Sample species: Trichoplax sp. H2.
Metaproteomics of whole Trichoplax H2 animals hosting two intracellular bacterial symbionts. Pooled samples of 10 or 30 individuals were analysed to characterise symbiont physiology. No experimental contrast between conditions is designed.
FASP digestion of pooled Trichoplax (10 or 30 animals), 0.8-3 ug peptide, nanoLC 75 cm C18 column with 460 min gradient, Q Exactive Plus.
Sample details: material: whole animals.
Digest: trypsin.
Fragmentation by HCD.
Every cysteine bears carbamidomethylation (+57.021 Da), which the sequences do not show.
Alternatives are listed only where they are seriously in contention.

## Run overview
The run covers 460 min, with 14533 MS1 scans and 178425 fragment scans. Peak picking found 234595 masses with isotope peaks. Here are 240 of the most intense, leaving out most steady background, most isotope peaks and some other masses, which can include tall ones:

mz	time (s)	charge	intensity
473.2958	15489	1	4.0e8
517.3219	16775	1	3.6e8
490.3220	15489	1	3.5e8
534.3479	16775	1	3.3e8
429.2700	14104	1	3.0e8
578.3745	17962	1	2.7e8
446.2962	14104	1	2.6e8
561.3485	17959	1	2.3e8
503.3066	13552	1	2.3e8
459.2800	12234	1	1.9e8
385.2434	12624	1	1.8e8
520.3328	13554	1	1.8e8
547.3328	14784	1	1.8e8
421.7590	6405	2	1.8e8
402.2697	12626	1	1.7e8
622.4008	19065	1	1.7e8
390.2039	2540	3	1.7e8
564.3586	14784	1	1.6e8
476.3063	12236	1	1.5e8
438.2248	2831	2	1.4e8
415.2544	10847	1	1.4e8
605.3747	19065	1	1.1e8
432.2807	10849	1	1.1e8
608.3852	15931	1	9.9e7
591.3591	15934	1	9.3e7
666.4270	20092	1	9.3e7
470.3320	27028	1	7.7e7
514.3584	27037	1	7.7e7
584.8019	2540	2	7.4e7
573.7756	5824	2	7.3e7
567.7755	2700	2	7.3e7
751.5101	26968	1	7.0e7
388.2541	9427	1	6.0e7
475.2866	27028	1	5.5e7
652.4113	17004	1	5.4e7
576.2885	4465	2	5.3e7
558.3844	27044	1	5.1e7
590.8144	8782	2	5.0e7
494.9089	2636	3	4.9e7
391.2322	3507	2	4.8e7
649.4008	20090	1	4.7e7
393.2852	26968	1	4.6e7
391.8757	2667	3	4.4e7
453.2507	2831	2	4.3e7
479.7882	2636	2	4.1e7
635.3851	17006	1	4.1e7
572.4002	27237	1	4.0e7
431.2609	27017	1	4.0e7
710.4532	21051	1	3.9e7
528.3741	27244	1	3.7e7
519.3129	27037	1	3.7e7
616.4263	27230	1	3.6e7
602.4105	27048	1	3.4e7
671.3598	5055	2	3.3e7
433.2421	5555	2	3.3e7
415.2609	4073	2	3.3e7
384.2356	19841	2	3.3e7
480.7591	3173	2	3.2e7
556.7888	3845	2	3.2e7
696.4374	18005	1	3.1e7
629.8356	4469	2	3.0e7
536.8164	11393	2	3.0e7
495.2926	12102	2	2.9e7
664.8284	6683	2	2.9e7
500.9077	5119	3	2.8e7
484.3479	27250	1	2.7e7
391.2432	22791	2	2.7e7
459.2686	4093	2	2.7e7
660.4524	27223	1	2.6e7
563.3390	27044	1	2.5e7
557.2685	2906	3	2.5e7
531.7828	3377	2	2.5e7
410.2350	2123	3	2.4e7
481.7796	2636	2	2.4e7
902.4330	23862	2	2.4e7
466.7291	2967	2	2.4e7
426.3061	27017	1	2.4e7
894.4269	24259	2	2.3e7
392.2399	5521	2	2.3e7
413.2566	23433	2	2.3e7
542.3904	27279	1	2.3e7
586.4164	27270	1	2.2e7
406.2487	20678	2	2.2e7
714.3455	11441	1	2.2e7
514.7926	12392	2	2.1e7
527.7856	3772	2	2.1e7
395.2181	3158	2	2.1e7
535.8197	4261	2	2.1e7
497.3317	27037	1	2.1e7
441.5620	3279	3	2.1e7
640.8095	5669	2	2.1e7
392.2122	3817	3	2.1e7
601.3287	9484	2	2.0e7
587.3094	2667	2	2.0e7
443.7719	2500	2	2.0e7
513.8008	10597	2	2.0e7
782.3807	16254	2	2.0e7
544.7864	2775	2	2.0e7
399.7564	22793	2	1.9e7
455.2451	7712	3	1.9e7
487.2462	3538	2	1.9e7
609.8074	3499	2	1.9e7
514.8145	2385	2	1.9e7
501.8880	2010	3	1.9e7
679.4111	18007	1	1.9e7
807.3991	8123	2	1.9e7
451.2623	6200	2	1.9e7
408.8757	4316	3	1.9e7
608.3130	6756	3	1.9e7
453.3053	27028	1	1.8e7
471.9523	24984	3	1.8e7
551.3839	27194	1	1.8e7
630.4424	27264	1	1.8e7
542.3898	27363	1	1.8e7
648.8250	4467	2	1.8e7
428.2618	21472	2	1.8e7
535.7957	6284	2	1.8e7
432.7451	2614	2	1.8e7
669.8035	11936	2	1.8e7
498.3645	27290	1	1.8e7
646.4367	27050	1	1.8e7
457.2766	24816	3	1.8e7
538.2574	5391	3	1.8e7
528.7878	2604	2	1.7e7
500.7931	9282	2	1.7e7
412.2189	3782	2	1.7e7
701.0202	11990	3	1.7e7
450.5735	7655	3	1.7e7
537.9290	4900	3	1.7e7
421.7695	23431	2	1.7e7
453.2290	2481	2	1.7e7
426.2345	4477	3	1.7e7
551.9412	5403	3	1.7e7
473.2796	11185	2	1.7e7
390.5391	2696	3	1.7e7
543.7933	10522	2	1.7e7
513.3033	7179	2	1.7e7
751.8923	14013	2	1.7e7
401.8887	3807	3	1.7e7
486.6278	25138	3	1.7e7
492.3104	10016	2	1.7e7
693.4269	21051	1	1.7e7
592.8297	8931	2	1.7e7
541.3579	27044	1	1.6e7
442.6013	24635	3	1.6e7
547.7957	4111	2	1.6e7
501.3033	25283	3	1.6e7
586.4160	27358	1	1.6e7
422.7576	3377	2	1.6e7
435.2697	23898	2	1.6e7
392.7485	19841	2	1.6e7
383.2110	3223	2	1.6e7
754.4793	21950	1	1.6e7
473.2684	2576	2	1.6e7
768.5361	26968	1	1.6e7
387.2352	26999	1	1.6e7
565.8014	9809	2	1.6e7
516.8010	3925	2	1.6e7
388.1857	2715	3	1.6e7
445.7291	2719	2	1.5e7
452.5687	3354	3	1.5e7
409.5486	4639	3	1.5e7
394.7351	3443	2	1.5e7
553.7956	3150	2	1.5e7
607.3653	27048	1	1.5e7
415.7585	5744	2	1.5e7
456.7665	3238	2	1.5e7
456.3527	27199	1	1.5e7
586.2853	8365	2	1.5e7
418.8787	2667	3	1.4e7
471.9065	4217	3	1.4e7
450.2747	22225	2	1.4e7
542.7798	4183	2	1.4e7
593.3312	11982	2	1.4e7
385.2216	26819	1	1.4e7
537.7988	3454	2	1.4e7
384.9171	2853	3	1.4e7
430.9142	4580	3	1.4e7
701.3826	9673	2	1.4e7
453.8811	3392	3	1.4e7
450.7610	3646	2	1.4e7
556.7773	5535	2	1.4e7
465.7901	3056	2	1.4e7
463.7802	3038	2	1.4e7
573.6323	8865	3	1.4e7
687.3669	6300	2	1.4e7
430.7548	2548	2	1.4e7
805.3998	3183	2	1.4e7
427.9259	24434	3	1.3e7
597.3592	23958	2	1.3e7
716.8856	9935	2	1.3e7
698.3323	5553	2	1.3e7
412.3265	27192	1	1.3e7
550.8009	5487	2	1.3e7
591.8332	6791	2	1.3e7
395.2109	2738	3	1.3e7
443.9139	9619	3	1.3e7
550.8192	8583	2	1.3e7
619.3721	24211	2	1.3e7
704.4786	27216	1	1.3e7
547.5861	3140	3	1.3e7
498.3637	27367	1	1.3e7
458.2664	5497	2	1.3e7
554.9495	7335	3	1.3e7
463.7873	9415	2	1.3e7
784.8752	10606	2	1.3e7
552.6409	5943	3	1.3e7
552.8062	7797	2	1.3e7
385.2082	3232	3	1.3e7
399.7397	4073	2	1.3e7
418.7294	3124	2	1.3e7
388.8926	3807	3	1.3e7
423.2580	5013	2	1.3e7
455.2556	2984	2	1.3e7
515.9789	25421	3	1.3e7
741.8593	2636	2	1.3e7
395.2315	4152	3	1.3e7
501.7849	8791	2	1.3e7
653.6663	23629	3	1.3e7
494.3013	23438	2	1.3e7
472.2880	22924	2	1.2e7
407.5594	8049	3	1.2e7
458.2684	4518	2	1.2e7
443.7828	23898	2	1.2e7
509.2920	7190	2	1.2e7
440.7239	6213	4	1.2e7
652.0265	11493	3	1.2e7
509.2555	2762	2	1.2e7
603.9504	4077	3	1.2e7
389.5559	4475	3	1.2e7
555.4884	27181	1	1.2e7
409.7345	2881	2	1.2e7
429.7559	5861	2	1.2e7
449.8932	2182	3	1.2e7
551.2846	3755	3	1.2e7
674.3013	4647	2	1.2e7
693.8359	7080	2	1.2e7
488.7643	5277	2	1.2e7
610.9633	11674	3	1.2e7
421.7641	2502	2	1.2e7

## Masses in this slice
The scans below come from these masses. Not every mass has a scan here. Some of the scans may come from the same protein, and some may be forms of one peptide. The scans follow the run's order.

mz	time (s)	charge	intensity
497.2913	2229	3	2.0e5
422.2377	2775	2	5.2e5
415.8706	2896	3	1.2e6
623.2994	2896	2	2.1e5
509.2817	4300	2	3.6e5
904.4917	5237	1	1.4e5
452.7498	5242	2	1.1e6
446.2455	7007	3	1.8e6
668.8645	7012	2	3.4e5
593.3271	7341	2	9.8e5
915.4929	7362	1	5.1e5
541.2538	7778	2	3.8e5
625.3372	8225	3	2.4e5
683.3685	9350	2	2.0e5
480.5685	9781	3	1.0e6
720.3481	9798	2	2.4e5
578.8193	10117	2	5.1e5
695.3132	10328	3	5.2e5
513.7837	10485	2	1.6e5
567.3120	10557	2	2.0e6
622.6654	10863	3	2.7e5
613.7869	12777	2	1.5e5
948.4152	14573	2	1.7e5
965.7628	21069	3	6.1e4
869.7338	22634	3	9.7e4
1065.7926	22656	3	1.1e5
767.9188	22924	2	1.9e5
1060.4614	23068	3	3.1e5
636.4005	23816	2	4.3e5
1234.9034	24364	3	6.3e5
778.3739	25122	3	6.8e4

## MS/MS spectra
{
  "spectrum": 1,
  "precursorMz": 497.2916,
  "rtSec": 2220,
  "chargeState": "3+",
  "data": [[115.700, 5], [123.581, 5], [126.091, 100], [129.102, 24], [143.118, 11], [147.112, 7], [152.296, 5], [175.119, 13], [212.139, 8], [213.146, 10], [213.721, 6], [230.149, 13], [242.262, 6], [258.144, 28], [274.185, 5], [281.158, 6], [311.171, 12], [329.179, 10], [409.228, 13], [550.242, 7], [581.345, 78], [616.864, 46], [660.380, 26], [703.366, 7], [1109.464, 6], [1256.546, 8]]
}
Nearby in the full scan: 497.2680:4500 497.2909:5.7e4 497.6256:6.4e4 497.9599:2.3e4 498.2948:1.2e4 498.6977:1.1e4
Matched peaks: no ion series assigned
Interpretation: unknown

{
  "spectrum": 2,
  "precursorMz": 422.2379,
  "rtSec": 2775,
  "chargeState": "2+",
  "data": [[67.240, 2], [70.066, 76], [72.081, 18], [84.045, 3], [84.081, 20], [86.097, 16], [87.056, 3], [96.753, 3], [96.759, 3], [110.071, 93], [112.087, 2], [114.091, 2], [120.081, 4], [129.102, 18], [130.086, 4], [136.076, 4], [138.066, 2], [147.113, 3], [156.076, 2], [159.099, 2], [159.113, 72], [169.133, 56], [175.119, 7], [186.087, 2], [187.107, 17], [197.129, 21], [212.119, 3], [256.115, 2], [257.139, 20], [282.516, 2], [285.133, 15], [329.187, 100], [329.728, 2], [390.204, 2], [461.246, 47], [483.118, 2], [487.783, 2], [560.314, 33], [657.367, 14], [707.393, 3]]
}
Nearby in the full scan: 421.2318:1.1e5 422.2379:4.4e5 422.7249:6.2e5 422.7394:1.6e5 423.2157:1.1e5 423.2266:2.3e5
Matched peaks:
175.12 y1
461.25 y4
560.31 y5
657.37 y6
329.19 y6++
187.11 b2
159.11 a2
169.13 int. VP-CO
186.09 int. AN
197.13 int. VP
70.07 immonium P
72.08 immonium V
87.06 immonium N
112.09 immonium R-NH3
Interpretation: SVPVANTR
Conf.: very strong
Runners-up: none in contention
Protein: Coatomer subunit gamma (TRIADDRAFT_55337, B3RUL7, Trichoplax adhaerens)

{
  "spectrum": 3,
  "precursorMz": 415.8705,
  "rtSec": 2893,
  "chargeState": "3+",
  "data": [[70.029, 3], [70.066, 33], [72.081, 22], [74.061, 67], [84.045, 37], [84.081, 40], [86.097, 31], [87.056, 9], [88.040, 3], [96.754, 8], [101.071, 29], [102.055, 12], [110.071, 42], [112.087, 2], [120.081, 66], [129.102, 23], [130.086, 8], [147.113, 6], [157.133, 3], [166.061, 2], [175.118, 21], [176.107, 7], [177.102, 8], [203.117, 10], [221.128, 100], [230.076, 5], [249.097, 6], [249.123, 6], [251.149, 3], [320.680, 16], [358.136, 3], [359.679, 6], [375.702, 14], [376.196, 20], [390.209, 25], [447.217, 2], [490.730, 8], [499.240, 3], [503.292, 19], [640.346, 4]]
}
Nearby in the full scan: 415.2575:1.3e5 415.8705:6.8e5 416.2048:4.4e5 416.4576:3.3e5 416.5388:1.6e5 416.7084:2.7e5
Matched peaks:
175.12 y1
390.21 y3
503.29 y4
640.35 y5
320.68 y5++
499.24 y8++
249.12 b2
375.70 y6-H2O++
376.20 y6-NH3++
490.73 y8-NH3++
74.06 a1
221.13 a2
230.08 int. ND
251.15 int. HI
358.14 int. NDQ
84.05 immonium Q-NH3
86.10 immonium L/I
87.06 immonium N
88.04 immonium D
101.07 immonium Q
110.07 immonium H
112.09 immonium R-NH3
120.08 immonium F
Interpretation: TFNDQHINTR
Conf.: very strong
Runners-up: none in contention
Protein: Coatomer subunit gamma (TRIADDRAFT_55337, B3RUL7, Trichoplax adhaerens)

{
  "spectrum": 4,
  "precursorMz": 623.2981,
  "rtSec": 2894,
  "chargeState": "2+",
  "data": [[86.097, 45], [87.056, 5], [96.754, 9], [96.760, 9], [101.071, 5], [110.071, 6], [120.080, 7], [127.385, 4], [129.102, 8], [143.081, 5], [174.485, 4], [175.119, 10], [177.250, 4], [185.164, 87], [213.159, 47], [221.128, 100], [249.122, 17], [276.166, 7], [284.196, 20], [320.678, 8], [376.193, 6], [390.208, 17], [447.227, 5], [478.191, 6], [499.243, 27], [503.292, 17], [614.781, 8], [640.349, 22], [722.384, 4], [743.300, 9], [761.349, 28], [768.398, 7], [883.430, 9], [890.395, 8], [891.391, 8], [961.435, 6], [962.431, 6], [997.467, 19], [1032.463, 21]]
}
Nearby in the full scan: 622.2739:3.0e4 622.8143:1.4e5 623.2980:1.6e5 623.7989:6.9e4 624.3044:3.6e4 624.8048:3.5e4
Same neutral mass as scan 3, in a different charge state and at about the same time. Recurring here: scan 3's b2, y1, y3, y4, y5, y5++ and y8++.
Matched peaks:
175.12 y1
276.17 y2
390.21 y3
503.29 y4
640.35 y5
320.68 y5++
768.40 y6
883.43 y7
997.47 y8
499.24 y8++
249.12 b2
478.19 b4
743.30 b6
376.19 y6-NH3++
221.13 a2
614.78 prec-NH3++
86.10 immonium L/I
87.06 immonium N
101.07 immonium Q
110.07 immonium H
120.08 immonium F
Interpretation: TFNDQHINTR
Conf.: strong
Runners-up: none in contention
Protein: Coatomer subunit gamma (TRIADDRAFT_55337, B3RUL7, Trichoplax adhaerens)
Probable second peptide in the scan: VIAAEGEQNASR/2 at m/z 622.82, with b2 213.16, b3 284.20, y4 447.23, y7 761.35, y8 890.40, y10 1032.46

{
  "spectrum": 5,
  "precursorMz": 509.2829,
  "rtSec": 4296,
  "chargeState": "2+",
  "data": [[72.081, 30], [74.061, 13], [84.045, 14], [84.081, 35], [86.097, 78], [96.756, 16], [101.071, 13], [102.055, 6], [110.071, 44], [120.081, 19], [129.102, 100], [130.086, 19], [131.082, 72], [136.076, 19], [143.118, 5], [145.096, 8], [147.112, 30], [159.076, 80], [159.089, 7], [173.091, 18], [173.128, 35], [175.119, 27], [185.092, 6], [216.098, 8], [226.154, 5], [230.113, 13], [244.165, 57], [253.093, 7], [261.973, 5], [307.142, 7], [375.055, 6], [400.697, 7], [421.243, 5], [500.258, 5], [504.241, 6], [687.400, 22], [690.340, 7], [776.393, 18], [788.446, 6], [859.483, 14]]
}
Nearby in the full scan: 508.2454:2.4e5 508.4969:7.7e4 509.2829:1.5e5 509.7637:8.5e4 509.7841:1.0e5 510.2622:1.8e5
Matched peaks:
147.11 y1
244.17 y2
687.40 y7
788.45 y8
859.48 y9
159.08 b2
230.11 b3
129.10 y1-H2O
130.09 y1-NH3
226.15 y2-H2O
421.24 y9-H2O++
131.08 a2
72.08 immonium V
74.06 immonium T
84.08 immonium K-NH3
Interpretation: SAATSAVSVPK
Conf.: very strong
Runners-up: none in contention
Protein: Uncharacterized protein (TRIADDRAFT_28674, B3S4A4, Trichoplax adhaerens)

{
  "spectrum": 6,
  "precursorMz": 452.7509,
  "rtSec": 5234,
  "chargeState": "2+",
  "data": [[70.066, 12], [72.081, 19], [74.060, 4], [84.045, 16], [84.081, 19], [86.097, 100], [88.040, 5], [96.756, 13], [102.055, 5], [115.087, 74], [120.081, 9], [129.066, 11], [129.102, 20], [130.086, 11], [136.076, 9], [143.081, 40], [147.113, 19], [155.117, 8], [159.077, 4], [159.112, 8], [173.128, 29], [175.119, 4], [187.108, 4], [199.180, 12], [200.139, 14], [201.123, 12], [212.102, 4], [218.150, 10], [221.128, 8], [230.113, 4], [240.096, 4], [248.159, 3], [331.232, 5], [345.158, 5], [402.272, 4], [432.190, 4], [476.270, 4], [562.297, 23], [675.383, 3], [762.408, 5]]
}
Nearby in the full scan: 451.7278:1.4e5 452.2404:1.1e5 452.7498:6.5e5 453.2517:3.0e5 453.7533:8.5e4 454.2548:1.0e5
Matched peaks:
147.11 y1
218.15 y2
331.23 y3
402.27 y4
562.30 y5
675.38 y6
762.41 y7
143.08 b2
230.11 b3
129.10 y1-H2O
130.09 y1-NH3
200.14 y2-H2O
201.12 y2-NH3
212.10 b3-H2O
115.09 a2
159.08 int. AS
345.16 int. ICA
432.19 int. ASIC
84.08 immonium K-NH3
86.10 immonium L/I
Interpretation: AASICALAK
Conf.: very strong
Runners-up: none in contention
Protein: Coatomer subunit gamma (TRIADDRAFT_55337, B3RUL7, Trichoplax adhaerens)

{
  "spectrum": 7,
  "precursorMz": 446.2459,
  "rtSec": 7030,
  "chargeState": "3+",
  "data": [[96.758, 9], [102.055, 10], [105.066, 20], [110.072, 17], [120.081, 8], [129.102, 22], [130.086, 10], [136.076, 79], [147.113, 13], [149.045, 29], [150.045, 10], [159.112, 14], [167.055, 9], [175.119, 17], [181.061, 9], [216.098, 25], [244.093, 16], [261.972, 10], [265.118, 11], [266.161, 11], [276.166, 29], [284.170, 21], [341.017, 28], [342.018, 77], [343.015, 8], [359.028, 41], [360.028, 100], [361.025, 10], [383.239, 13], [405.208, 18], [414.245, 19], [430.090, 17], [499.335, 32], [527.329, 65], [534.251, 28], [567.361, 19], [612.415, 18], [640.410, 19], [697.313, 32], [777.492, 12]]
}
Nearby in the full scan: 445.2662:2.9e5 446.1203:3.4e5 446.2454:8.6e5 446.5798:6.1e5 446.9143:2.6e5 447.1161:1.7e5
Matched peaks:
147.11 y1
284.17 y2
383.24 y3
567.36 y5
777.49 y7
216.10 b2
129.10 y1-H2O
130.09 y1-NH3
266.16 y2-H2O
102.06 immonium E
110.07 immonium H
Interpretation: SQNETPLALVHK
Conf.: strong
Runners-up: none in contention
Protein: Coatomer subunit gamma (TRIADDRAFT_55337, B3RUL7, Trichoplax adhaerens)
Probable second peptide in the scan: RISGLIYEETR/3 at m/z 446.25, with y1 175.12, y2 276.17, y3 405.21, b4 414.25, b5 527.33, y4 534.25, b6 640.41, y5 697.31

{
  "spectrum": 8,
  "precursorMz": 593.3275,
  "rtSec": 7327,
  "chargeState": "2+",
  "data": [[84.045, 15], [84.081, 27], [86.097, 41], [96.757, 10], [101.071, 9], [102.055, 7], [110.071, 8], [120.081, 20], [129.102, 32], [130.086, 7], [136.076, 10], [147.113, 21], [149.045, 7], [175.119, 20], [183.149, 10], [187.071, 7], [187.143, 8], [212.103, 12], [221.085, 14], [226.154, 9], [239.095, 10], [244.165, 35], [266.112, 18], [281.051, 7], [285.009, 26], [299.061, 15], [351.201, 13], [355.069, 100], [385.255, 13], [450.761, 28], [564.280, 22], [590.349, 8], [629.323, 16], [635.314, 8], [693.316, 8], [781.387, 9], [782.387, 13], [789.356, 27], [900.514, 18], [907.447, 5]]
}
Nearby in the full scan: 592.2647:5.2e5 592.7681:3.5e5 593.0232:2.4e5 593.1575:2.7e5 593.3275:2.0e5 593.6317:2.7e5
Matched peaks:
147.11 y1
590.35 y5
900.51 y8
450.76 y8++
187.07 b2
129.10 y1-H2O
130.09 y1-NH3
84.05 immonium Q-NH3
84.08 immonium K-NH3
86.10 immonium L/I
101.07 immonium Q
Interpretation: ADVPNVTTIQK
Conf.: strong
Runners-up: none in contention
Protein: Coatomer subunit gamma (TRIADDRAFT_55337, B3RUL7, Trichoplax adhaerens)

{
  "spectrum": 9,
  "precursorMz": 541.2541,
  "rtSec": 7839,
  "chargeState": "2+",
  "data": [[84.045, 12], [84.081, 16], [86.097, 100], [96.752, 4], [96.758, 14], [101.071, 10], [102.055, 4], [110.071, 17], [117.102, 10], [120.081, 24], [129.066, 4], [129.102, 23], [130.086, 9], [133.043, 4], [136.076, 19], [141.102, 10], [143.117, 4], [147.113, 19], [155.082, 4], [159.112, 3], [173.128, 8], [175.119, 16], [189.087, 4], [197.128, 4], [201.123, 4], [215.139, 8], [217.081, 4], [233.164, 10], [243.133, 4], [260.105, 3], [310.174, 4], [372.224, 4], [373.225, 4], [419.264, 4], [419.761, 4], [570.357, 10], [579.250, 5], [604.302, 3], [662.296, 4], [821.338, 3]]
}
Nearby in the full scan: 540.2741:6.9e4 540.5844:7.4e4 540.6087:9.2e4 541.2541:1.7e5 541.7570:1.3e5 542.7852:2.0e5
Matched peaks:
175.12 y1
579.25 y5
243.13 b2
604.30 b5
662.30 y6-CH4SO
102.06 a1
215.14 a2
84.05 immonium E-H2O
86.10 immonium L/I
Interpretation: ELLM[+15.9949]TMGDR
Conf.: strong
Runners-up: none in contention
Protein: EF-hand domain-containing protein (TRIADDRAFT_38442, B3SB79, Trichoplax adhaerens)

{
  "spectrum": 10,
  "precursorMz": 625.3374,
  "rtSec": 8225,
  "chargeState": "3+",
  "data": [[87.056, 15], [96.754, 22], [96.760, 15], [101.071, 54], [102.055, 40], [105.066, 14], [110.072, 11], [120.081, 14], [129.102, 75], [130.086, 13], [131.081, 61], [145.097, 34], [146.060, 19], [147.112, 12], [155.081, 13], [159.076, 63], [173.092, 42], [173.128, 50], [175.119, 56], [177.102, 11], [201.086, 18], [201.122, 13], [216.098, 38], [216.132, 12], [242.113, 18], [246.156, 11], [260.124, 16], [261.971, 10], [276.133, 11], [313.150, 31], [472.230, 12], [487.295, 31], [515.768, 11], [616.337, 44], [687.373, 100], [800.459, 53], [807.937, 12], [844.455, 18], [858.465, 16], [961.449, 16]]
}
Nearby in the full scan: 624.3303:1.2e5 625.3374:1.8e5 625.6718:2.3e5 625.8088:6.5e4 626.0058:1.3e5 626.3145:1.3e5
Matched peaks:
175.12 y1
246.16 y2
487.30 y4
616.34 y5
687.37 y6
800.46 y7
807.94 y15++
858.47 y16++
159.08 b2
260.12 b3
961.45 b10
242.11 b3-H2O
313.15 b4-H2O
472.23 b10-H2O++
131.08 a2
145.10 int. AT-CO
155.08 int. AT-H2O
173.09 int. AT
201.09 int. AE
216.13 int. SK
101.07 immonium Q
102.06 immonium E
Interpretation: SATATASKQDLLAEQLAR
Conf.: very strong
Runners-up: none in contention
Protein: Coatomer subunit gamma (TRIADDRAFT_55337, B3RUL7, Trichoplax adhaerens)

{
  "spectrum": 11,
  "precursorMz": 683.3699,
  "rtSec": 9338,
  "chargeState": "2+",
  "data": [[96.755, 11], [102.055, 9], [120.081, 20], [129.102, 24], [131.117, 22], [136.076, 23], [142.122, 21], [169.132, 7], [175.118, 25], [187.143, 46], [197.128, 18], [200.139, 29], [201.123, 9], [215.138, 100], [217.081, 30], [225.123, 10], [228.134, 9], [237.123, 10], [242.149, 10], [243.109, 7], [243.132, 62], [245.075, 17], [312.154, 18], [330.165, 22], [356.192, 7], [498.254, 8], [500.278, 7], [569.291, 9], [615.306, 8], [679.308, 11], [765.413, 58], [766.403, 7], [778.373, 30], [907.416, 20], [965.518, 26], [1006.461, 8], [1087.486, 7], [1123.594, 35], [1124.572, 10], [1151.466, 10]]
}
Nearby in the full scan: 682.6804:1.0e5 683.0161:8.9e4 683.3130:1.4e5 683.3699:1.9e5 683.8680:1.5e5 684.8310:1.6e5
Matched peaks:
498.25 y4
569.29 y5
765.41 y7
965.52 y9
1123.59 y11
243.13 b2
330.17 b3
129.10 y1-H2O
225.12 b2-H2O
312.15 b3-H2O
215.14 a2
169.13 int. PV-CO
197.13 int. PV
201.12 int. SL
217.08 int. ES
102.06 immonium E
136.08 immonium Y
Interpretation: IESASLPVATYSK
Conf.: very strong
Runners-up: none in contention
Protein: Uncharacterized protein (TRIADDRAFT_28674, B3S4A4, Trichoplax adhaerens)

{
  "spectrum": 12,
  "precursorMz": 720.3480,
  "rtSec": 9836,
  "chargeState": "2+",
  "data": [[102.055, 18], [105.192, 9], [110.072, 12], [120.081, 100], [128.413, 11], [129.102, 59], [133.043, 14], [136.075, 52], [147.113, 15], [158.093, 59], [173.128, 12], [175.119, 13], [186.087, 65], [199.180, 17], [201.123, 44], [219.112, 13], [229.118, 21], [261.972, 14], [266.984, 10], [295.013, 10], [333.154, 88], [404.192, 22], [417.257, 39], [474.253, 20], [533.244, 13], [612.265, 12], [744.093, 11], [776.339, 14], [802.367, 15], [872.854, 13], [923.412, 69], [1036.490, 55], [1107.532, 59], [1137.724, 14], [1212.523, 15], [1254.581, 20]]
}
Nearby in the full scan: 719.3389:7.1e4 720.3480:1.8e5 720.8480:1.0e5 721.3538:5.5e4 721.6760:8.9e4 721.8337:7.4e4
Matched peaks:
175.12 y1
417.26 y4
776.34 y7
923.41 y8
1036.49 y9
1107.53 y10
186.09 b2
333.15 b3
404.19 b4
158.09 a2
219.11 int. AF
102.06 immonium E
120.08 immonium F
Interpretation: NAFALFDEDGKGR
Conf.: very strong
Runners-up: none in contention
Protein: EF-hand domain-containing protein (TRIADDRAFT_38442, B3SB79, Trichoplax adhaerens)

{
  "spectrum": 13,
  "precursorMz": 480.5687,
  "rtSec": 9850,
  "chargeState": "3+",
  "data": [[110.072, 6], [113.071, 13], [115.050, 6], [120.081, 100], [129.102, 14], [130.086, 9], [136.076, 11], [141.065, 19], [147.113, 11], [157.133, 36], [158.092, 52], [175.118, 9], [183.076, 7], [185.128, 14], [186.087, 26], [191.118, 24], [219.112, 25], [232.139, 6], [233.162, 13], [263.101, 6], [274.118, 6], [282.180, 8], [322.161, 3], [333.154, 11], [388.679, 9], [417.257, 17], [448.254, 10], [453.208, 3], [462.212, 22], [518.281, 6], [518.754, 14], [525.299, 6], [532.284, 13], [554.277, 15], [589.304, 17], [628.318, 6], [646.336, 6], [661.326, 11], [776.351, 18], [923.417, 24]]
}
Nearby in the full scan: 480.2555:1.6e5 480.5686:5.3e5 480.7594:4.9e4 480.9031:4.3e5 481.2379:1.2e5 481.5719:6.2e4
The same neutral mass as scan 12, at another charge and at about the same time. Recurring here: scan 12's b2, b3, y1, y4, y7 and y8.
Matched peaks:
175.12 y1
232.14 y2
417.26 y4
532.28 y5
661.33 y6
776.35 y7
388.68 y7++
923.42 y8
462.21 y8++
518.75 y9++
554.28 y10++
186.09 b2
333.15 b3
322.16 y6-H2O++
453.21 y8-H2O++
646.34 b6-H2O
158.09 a2
157.13 int. AL-CO
185.13 int. AL
191.12 int. AF-CO
219.11 int. AF
263.10 int. FD
120.08 immonium F
Interpretation: NAFALFDEDGKGR
Conf.: very strong
Runners-up: none in contention
Protein: EF-hand domain-containing protein (TRIADDRAFT_38442, B3SB79, Trichoplax adhaerens)

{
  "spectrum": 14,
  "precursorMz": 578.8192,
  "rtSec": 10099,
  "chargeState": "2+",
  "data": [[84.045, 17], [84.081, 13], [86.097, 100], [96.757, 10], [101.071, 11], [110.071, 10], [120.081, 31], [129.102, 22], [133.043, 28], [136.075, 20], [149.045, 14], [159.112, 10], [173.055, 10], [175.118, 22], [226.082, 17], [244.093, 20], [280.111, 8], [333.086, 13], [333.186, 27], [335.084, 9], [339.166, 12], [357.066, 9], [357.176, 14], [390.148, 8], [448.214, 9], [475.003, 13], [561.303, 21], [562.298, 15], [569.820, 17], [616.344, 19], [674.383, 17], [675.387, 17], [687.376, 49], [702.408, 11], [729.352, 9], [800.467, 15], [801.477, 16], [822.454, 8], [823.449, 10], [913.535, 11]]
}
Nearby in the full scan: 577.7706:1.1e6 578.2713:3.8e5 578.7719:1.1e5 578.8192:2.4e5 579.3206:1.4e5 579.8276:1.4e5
Against scan 10, this peptide measures about 717.37 Da lighter. Recurring here: scan 10's y1, y5, y6 and y7.
Matched peaks:
175.12 y1
616.34 y5
687.38 y6
800.47 y7
244.09 b2
357.18 b3
226.08 b2-H2O
339.17 b3-H2O
101.07 a1
84.05 immonium E-H2O
86.10 immonium L/I
Interpretation: QDLLAEQLAR
Conf.: very strong
Runners-up: none in contention
Protein: Coatomer subunit gamma (TRIADDRAFT_55337, B3RUL7, Trichoplax adhaerens)
Probable second peptide in the scan: GDCFILDTGR/2 at m/z 577.27, with b2 173.06, b3 333.09, y3 333.19, y4 448.21, y6 674.38

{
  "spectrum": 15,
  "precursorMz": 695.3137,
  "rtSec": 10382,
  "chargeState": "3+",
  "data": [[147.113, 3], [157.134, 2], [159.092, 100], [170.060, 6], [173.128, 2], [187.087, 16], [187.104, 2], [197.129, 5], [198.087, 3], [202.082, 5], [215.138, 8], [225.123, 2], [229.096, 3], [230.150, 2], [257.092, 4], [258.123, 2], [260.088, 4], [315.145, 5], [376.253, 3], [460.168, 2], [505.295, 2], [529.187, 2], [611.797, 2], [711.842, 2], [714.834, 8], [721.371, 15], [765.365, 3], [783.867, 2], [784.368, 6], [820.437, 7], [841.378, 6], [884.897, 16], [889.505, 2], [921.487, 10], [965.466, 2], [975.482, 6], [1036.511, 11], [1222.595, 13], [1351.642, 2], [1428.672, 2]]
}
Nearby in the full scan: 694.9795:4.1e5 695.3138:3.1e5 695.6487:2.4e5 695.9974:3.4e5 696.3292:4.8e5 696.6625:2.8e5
Matched peaks:
147.11 y1
376.25 y3
505.30 y4
721.37 y6
820.44 y7
921.49 y8
1036.51 y9
1222.60 y10
611.80 y10++
1351.64 y11
711.84 y12++
783.87 y14++
841.38 y15++
884.90 y16++
315.15 b3
230.15 int. TK
258.12 int. AW
260.09 int. SDG
159.09 immonium W
784.37 y14++ iso1
Interpretation: GAWSDGSAEWDTVSEETKK at M+1
Conf.: strong
Runners-up: none in contention
Protein: Calpain catalytic domain-containing protein (TRIADDRAFT_21543, B3RNL8, Trichoplax adhaerens)

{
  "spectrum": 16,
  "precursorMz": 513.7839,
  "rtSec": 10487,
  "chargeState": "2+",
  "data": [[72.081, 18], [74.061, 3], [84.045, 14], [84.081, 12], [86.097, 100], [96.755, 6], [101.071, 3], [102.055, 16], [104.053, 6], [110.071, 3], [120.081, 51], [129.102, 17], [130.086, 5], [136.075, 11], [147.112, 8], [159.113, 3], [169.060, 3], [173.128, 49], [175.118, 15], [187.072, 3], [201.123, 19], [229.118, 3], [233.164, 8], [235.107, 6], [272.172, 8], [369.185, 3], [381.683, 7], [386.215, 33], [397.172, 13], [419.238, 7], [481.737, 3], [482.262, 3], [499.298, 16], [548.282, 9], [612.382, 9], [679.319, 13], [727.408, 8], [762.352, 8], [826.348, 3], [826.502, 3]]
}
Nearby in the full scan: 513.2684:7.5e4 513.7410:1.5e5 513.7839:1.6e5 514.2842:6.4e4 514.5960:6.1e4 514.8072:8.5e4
Matched peaks:
175.12 y1
386.22 y3
499.30 y4
612.38 y5
727.41 y6
187.07 b2
369.19 y3-NH3
169.06 b2-H2O
397.17 b4-H2O
102.06 a1
201.12 int. LD-CO
229.12 int. LD
84.05 immonium E-H2O
86.10 immonium L/I
Interpretation: EGLDIIPNR
Conf.: very strong
Runners-up: none in contention
Protein: Cation-dependent mannose-6-phosphate receptor (TRIADDRAFT_63796, B3RTA5, Trichoplax adhaerens)

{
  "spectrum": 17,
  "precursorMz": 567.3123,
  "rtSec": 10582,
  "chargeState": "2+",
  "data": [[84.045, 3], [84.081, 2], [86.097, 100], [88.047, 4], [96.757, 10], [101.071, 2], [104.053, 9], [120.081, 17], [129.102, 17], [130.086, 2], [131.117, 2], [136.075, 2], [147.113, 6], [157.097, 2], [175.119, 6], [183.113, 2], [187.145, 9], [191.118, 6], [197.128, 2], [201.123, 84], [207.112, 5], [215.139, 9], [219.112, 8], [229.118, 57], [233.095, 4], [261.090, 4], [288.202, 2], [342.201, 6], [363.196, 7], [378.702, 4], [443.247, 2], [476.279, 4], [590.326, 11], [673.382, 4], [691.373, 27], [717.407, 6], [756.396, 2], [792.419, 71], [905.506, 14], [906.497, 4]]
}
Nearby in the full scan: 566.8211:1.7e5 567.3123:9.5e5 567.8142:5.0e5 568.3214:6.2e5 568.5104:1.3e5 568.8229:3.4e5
Matched peaks:
175.12 y1
363.20 y3
476.28 y4
590.33 y5
691.37 y6
792.42 y7
905.51 y8
229.12 b2
342.20 b3
443.25 b4
201.12 a2
187.15 int. IT-CO
197.13 int. IT-H2O
215.14 int. IT
86.10 immonium L/I
Interpretation: DLITTNLTSR
Conf.: very strong
Runners-up: none in contention
Protein: Tetraspanin (TRIADDRAFT_63518, B3RLW6, Trichoplax adhaerens)

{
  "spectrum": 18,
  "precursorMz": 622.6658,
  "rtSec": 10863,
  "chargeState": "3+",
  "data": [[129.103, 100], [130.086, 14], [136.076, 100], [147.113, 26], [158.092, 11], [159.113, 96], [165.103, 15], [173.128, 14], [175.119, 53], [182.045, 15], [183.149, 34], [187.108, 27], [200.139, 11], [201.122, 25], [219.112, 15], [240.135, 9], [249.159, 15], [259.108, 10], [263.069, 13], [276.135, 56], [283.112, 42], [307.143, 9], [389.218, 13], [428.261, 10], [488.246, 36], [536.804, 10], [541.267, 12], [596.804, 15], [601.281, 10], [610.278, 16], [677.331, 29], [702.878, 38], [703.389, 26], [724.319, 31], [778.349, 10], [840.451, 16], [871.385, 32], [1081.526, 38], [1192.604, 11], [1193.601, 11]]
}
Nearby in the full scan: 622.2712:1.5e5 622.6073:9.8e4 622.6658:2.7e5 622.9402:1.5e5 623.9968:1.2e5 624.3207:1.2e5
Matched peaks:
147.11 y1
307.14 y2
677.33 y6
1192.60 y11
596.80 y11++
702.88 y13++
840.45 y15++
187.11 b2
129.10 y1-H2O
130.09 y1-NH3
159.11 a2
389.22 int. FQL
1193.60 y11 iso1
Interpretation: SVFQLVNSSVKPSSVCK
Conf.: strong
Runners-up: none in contention
Protein: Prosaposin (TRIADDRAFT_64348, B3SAT1, Trichoplax adhaerens)

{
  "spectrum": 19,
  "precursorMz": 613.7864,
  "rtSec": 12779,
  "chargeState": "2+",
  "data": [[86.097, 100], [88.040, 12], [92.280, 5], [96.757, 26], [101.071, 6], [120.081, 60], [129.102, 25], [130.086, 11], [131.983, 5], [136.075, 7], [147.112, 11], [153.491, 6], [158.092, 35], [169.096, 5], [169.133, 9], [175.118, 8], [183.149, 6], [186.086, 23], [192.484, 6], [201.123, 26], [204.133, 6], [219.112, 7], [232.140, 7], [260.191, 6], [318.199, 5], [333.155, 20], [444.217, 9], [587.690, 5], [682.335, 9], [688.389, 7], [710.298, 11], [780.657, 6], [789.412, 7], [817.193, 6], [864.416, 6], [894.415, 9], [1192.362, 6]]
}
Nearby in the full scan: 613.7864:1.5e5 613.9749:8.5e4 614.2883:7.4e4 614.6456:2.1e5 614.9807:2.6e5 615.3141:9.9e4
Compared with scan 12, the neutral mass is about 213.12 Da lighter. Recurring here: scan 12's b2 and b3. Shifted by that mass: that scan's y4 to 204.13 (y2 here), y8 to 710.30 (y6 here), y10 to 894.42 (y8 here).
Matched peaks:
147.11 y1
204.13 y2
710.30 y6
894.42 y8
186.09 b2
333.16 b3
129.10 y1-H2O
130.09 y1-NH3
158.09 a2
219.11 int. AF
86.10 immonium L/I
88.04 immonium D
120.08 immonium F
Interpretation: NAFALFDEDGK
Conf.: very strong
Runners-up: none in contention
Protein: EF-hand domain-containing protein (TRIADDRAFT_38442, B3SB79, Trichoplax adhaerens)

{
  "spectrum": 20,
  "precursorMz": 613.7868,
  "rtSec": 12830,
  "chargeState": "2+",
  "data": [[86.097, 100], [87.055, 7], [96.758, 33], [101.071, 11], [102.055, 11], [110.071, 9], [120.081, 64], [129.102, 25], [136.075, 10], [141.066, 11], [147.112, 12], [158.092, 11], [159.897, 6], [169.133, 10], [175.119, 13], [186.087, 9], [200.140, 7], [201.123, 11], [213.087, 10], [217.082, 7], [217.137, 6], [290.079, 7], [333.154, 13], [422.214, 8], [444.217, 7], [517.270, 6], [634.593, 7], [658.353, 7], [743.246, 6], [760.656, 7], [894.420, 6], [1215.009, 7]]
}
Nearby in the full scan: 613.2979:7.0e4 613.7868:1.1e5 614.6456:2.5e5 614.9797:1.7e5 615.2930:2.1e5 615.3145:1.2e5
Same precursor as scan 19. Shared peaks include scan 19's b2, b3, y1 and y8.
Matched peaks:
147.11 y1
894.42 y8
186.09 b2
333.15 b3
517.27 b5
129.10 y1-H2O
87.06 a1
158.09 a2
86.10 immonium L/I
102.06 immonium E
120.08 immonium F
Interpretation: NAFALFDEDGK
Conf.: strong
Runners-up: none in contention
Protein: EF-hand domain-containing protein (TRIADDRAFT_38442, B3SB79, Trichoplax adhaerens)

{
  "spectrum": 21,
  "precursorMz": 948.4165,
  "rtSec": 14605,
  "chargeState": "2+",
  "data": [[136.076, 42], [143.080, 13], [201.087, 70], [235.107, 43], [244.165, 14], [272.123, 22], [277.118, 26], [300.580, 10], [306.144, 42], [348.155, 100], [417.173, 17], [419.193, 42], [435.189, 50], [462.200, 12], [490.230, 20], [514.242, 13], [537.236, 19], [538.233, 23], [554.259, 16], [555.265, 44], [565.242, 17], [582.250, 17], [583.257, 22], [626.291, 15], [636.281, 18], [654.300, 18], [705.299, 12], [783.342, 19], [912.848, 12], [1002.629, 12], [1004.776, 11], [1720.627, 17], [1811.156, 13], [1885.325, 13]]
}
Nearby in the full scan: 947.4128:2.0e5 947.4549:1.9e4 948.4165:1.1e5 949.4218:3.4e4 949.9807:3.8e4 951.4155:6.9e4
Matched peaks: no ion series assigned
Interpretation: unidentified

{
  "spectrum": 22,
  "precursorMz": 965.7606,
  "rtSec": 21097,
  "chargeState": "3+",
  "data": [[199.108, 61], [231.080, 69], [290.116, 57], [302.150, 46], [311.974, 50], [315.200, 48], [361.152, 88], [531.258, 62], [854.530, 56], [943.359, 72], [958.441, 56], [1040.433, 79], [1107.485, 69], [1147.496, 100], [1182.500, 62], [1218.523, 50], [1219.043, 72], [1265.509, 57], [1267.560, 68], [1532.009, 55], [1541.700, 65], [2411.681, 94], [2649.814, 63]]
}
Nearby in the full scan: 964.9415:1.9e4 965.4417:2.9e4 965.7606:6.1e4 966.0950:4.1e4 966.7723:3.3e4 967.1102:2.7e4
Matched peaks: no ion series assigned
Interpretation: no confident match

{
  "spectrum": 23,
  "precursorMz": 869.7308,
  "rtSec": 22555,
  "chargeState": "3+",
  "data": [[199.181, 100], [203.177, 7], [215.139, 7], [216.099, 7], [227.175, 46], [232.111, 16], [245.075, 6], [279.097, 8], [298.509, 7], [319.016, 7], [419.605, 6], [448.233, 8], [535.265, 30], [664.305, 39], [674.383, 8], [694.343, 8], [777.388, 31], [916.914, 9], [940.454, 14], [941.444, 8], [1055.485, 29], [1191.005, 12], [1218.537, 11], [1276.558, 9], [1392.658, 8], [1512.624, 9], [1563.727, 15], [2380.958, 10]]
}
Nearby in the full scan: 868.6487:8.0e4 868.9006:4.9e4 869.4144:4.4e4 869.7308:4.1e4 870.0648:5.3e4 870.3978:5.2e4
Matched peaks:
448.23 y3
535.27 y4
664.31 y5
777.39 y6
940.45 y7
1055.49 y8
1218.54 y9
1191.01 y20++
227.18 b2
1276.56 b12
199.18 a2
245.08 int. ED
279.10 int. YD
Interpretation: IIEDDEDSKGSSLYDYLESCLR
Conf.: strong
Runners-up: none in contention
Protein: Coatomer subunit gamma (TRIADDRAFT_55337, B3RUL7, Trichoplax adhaerens)

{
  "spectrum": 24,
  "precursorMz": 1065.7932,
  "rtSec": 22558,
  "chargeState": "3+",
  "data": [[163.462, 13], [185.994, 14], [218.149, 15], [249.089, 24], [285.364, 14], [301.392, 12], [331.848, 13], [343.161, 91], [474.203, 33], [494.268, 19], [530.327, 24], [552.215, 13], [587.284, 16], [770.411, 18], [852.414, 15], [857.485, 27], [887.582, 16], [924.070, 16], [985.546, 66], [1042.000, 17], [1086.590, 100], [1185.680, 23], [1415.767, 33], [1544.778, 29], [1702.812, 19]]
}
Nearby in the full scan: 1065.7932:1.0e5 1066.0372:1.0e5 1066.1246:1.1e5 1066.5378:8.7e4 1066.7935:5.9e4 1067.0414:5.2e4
Matched peaks:
494.27 y4
770.41 y6
1702.81 y15
249.09 b2
Interpretation: M[+15.9949]TEDEVNDMFHGAPIDSSGNFDYIAFTR
Conf.: weak
Runners-up: MTEDEVNDM[+15.9949]FHGAPIDSSGNFDYIAFTR (very weak)
Protein: EF-hand domain-containing protein (TRIADDRAFT_38442, B3SB79, Trichoplax adhaerens), if the peptide is right
Probable second peptide in the scan: DLNMIETEVTGAANAAVNVAK/2 at m/z 1066.04, with y2 218.15, b3 343.16, b4 474.20, y5 530.33, b5 587.28, y9 857.49, y11 985.55, y12 1086.59

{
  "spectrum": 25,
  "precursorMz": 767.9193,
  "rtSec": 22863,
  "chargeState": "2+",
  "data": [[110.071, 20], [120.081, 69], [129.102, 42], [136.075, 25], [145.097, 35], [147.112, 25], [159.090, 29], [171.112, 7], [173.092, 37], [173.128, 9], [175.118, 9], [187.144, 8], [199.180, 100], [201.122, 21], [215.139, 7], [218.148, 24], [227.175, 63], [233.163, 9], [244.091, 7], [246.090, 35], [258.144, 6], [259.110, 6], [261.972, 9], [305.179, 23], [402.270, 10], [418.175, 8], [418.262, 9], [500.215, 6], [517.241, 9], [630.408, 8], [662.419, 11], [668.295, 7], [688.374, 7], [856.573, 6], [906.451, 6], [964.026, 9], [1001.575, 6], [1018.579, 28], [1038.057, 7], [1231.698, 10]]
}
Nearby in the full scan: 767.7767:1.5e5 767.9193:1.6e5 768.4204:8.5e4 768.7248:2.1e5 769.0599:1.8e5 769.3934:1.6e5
Matched peaks:
147.11 y1
218.15 y2
402.27 y4
662.42 y6
1018.58 y9
1231.70 y11
173.09 b2
418.18 b4
517.24 b5
129.10 y1-H2O
201.12 y2-NH3
500.22 b5-NH3
145.10 a2
120.08 immonium F
Interpretation: TAMNVNEIFLAIAK
Conf.: very strong
Runners-up: none in contention
Protein: small monomeric GTPase (TRIADDRAFT_22550, B3RRC5, Trichoplax adhaerens)

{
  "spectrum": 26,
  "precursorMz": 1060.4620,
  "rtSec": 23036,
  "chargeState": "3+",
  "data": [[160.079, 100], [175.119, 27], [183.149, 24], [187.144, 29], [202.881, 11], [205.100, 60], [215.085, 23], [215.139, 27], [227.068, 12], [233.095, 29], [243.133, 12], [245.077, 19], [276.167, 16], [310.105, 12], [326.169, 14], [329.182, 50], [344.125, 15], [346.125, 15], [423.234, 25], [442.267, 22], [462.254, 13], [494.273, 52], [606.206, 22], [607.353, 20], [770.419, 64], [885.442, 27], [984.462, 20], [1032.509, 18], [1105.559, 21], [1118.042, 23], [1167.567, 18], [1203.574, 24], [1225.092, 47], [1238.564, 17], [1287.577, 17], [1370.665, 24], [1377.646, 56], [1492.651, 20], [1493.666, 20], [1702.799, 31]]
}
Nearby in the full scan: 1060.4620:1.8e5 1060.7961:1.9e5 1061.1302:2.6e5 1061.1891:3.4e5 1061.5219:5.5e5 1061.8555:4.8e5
Matched peaks:
175.12 y1
276.17 y2
423.23 y3
494.27 y4
607.35 y5
770.42 y6
885.44 y7
1032.51 y8
1203.57 y10
1377.65 y12
1492.65 y13
1702.80 y15
984.46 y18++
1287.58 y23++
233.10 b2
606.21 b5
215.09 b2-H2O
344.13 b3-H2O
205.10 a2
245.08 int. ED
326.17 int. PID
346.13 int. TED
1493.67 y13 iso1
Interpretation: MTEDEVNDMFHGAPIDSSGNFDYIAFTR
Conf.: very strong
Runners-up: none in contention
Protein: EF-hand domain-containing protein (TRIADDRAFT_38442, B3SB79, Trichoplax adhaerens)

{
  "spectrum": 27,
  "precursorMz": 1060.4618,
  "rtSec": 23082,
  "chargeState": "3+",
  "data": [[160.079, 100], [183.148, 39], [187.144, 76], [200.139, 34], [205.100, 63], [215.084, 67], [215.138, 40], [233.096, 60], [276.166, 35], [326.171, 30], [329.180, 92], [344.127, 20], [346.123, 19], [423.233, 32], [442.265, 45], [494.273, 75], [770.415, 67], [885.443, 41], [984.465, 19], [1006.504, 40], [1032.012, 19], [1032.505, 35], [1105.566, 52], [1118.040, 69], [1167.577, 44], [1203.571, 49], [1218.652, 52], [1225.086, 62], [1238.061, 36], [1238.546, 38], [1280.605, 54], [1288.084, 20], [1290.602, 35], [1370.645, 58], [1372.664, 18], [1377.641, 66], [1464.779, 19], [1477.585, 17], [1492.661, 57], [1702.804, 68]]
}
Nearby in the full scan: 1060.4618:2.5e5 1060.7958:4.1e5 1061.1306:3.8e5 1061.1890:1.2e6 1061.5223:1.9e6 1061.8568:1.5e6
The same precursor as scan 26. Shared peaks include scan 26's y6, y7, y8, y10, y12, y13, y15 and y18++.
Matched peaks:
276.17 y2
423.23 y3
494.27 y4
770.42 y6
885.44 y7
1032.51 y8
1203.57 y10
1290.60 y11
1377.64 y12
1492.66 y13
1702.80 y15
984.47 y18++
1238.06 y22++
233.10 b2
1477.59 b13
215.08 b2-H2O
344.13 b3-H2O
205.10 a2
326.17 int. PID
346.12 int. TED
Interpretation: MTEDEVNDMFHGAPIDSSGNFDYIAFTR
Conf.: very strong
Runners-up: none in contention
Protein: EF-hand domain-containing protein (TRIADDRAFT_38442, B3SB79, Trichoplax adhaerens)

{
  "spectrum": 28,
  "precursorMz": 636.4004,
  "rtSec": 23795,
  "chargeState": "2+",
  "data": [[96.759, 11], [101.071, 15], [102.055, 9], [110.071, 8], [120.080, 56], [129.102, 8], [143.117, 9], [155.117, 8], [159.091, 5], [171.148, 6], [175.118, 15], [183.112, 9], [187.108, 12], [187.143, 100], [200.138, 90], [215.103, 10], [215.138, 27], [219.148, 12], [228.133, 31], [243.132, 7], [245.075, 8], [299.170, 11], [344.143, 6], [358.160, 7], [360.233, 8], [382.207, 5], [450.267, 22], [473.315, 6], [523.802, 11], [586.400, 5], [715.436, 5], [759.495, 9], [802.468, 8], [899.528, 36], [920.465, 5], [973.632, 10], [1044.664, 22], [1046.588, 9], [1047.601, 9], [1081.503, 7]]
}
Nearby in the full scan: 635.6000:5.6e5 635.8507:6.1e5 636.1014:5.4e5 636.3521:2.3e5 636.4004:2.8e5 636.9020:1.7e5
Matched peaks:
759.50 y7
973.63 y9
1044.66 y10
228.13 b2
299.17 b3
899.53 b9
129.10 y1-H2O
382.21 b4-H2O
200.14 a2
Interpretation: NIATLAITTLLK
Conf.: strong
Runners-up: none in contention
Protein: Coatomer subunit gamma (TRIADDRAFT_55337, B3RUL7, Trichoplax adhaerens)

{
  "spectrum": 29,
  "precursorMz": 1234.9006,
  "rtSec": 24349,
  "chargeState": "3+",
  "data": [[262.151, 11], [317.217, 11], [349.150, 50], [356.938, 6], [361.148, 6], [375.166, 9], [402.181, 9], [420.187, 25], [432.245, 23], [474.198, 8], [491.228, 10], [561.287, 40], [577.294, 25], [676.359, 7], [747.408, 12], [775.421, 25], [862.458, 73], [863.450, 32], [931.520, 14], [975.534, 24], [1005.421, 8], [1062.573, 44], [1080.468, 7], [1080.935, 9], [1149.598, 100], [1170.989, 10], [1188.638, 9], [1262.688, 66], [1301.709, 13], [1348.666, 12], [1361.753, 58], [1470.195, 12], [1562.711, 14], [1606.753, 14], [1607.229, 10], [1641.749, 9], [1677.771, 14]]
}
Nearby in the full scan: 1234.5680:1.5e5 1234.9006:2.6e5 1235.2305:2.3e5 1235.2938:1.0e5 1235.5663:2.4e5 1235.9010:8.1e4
Matched peaks:
317.22 y3
432.25 y4
561.29 y5
775.42 y7
862.46 y8
975.53 y9
1062.57 y10
1149.60 y11
1262.69 y12
1361.75 y13
1470.20 y26++
1606.75 y28++
1677.77 y30++
349.15 b3
420.19 b4
491.23 b5
402.18 b4-H2O
474.20 b5-NH3
1080.94 b19-H2O++
1562.71 b28-H2O++
Interpretation: SNFAASWEELDSEHQ[+0.9840]SEETYVLSSISTIEDAVK
Conf.: weak
Runners-up: SNFAASWEELDSEHQSEETYVLSSISTIEDAVK at M+1 (very weak)
Protein: Coatomer subunit gamma (TRIADDRAFT_55337, B3RUL7, Trichoplax adhaerens), if the peptide is right

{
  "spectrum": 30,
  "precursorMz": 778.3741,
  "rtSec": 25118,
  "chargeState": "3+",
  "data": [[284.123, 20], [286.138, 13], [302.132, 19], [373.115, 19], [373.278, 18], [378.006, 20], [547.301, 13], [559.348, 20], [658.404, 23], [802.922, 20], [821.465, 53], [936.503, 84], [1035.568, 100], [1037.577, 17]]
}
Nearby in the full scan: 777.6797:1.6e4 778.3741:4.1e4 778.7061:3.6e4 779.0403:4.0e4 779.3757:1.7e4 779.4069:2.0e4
Matched peaks:
373.28 y3
559.35 y5
658.40 y6
821.47 y7
936.50 y8
1035.57 y9
302.13 b3
284.12 b3-H2O
286.14 int. VEG
Interpretation: ATEVCSFCETIVDYVEGLIK
Conf.: strong
Runners-up: none in contention
Protein: Prosaposin (TRIADDRAFT_64348, B3SAT1, Trichoplax adhaerens)

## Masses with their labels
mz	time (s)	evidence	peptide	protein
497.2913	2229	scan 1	no label	-
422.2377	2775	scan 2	SVPVANTR	Coatomer subunit gamma (B3RUL7)
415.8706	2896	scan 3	TFNDQHINTR	Coatomer subunit gamma (B3RUL7)
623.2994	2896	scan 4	TFNDQHINTR	Coatomer subunit gamma (B3RUL7)
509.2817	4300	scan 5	SAATSAVSVPK	Uncharacterized protein (B3S4A4)
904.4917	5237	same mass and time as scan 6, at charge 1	AASICALAK	Coatomer subunit gamma (B3RUL7)
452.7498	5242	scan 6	AASICALAK	Coatomer subunit gamma (B3RUL7)
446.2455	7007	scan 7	SQNETPLALVHK	Coatomer subunit gamma (B3RUL7)
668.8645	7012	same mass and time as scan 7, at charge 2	SQNETPLALVHK	Coatomer subunit gamma (B3RUL7)
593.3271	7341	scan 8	ADVPNVTTIQK	Coatomer subunit gamma (B3RUL7)
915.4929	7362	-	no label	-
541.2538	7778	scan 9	ELLM[+15.9949]TMGDR	EF-hand domain-containing protein (B3SB79)
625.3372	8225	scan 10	SATATASKQDLLAEQLAR	Coatomer subunit gamma (B3RUL7)
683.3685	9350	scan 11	IESASLPVATYSK	Uncharacterized protein (B3S4A4)
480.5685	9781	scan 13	NAFALFDEDGKGR	EF-hand domain-containing protein (B3SB79)
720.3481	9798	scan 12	NAFALFDEDGKGR	EF-hand domain-containing protein (B3SB79)
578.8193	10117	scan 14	QDLLAEQLAR	Coatomer subunit gamma (B3RUL7)
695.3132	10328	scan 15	GAWSDGSAEWDTVSEETKK at M+1	Calpain catalytic domain-containing protein (B3RNL8)
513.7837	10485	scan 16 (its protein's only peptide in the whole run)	EGLDIIPNR	Cation-dependent mannose-6-phosphate receptor (B3RTA5) (rests on one peptide)
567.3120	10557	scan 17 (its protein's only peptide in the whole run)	DLITTNLTSR	Tetraspanin (B3RLW6) (rests on one peptide)
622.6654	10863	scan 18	SVFQLVNSSVKPSSVCK	Prosaposin (B3SAT1)
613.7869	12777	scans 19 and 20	NAFALFDEDGK	EF-hand domain-containing protein (B3SB79)
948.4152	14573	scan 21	no label	-
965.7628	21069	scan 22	no label	-
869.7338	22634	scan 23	IIEDDEDSKGSSLYDYLESCLR	Coatomer subunit gamma (B3RUL7)
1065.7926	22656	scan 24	M[+15.9949]TEDEVNDMFHGAPIDSSGNFDYIAFTR (uncertain)	EF-hand domain-containing protein (B3SB79), if the peptide is right
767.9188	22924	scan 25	TAMNVNEIFLAIAK	small monomeric GTPase (B3RRC5)
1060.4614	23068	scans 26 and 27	MTEDEVNDMFHGAPIDSSGNFDYIAFTR	EF-hand domain-containing protein (B3SB79)
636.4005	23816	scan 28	NIATLAITTLLK	Coatomer subunit gamma (B3RUL7)
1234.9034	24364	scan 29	SNFAASWEELDSEHQ[+0.9840]SEETYVLSSISTIEDAVK (uncertain)	Coatomer subunit gamma (B3RUL7), if the peptide is right
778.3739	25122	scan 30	ATEVCSFCETIVDYVEGLIK	Prosaposin (B3SAT1)

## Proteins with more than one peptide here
- Scans 2, 3, 4, 6, 7, 8, 10, 14, 23 and 28: 9 peptides of Coatomer subunit gamma (TRIADDRAFT_55337, B3RUL7, Trichoplax adhaerens). These scans cover residues 34-43, 240-261, 323-334, 473-481, 551-558, 563-591 and 832-843 of its 846 residues. Scan 29 may belong here too.
- Scans 5 and 11: 2 peptides of Uncharacterized protein (TRIADDRAFT_28674, B3S4A4, Trichoplax adhaerens). These scans cover residues 92-104 and 222-232 of its 292 residues.
- Scans 9, 12, 13, 19, 20, 26 and 27: 4 peptides of EF-hand domain-containing protein (TRIADDRAFT_38442, B3SB79, Trichoplax adhaerens). These scans cover residues 105-117 and 125-161 of its 171 residues. Scan 24 may belong here too.
- Scans 18 and 30: 2 peptides of Prosaposin (TRIADDRAFT_64348, B3SAT1, Trichoplax adhaerens). These scans cover residues 476-495 and 533-549 of its 592 residues.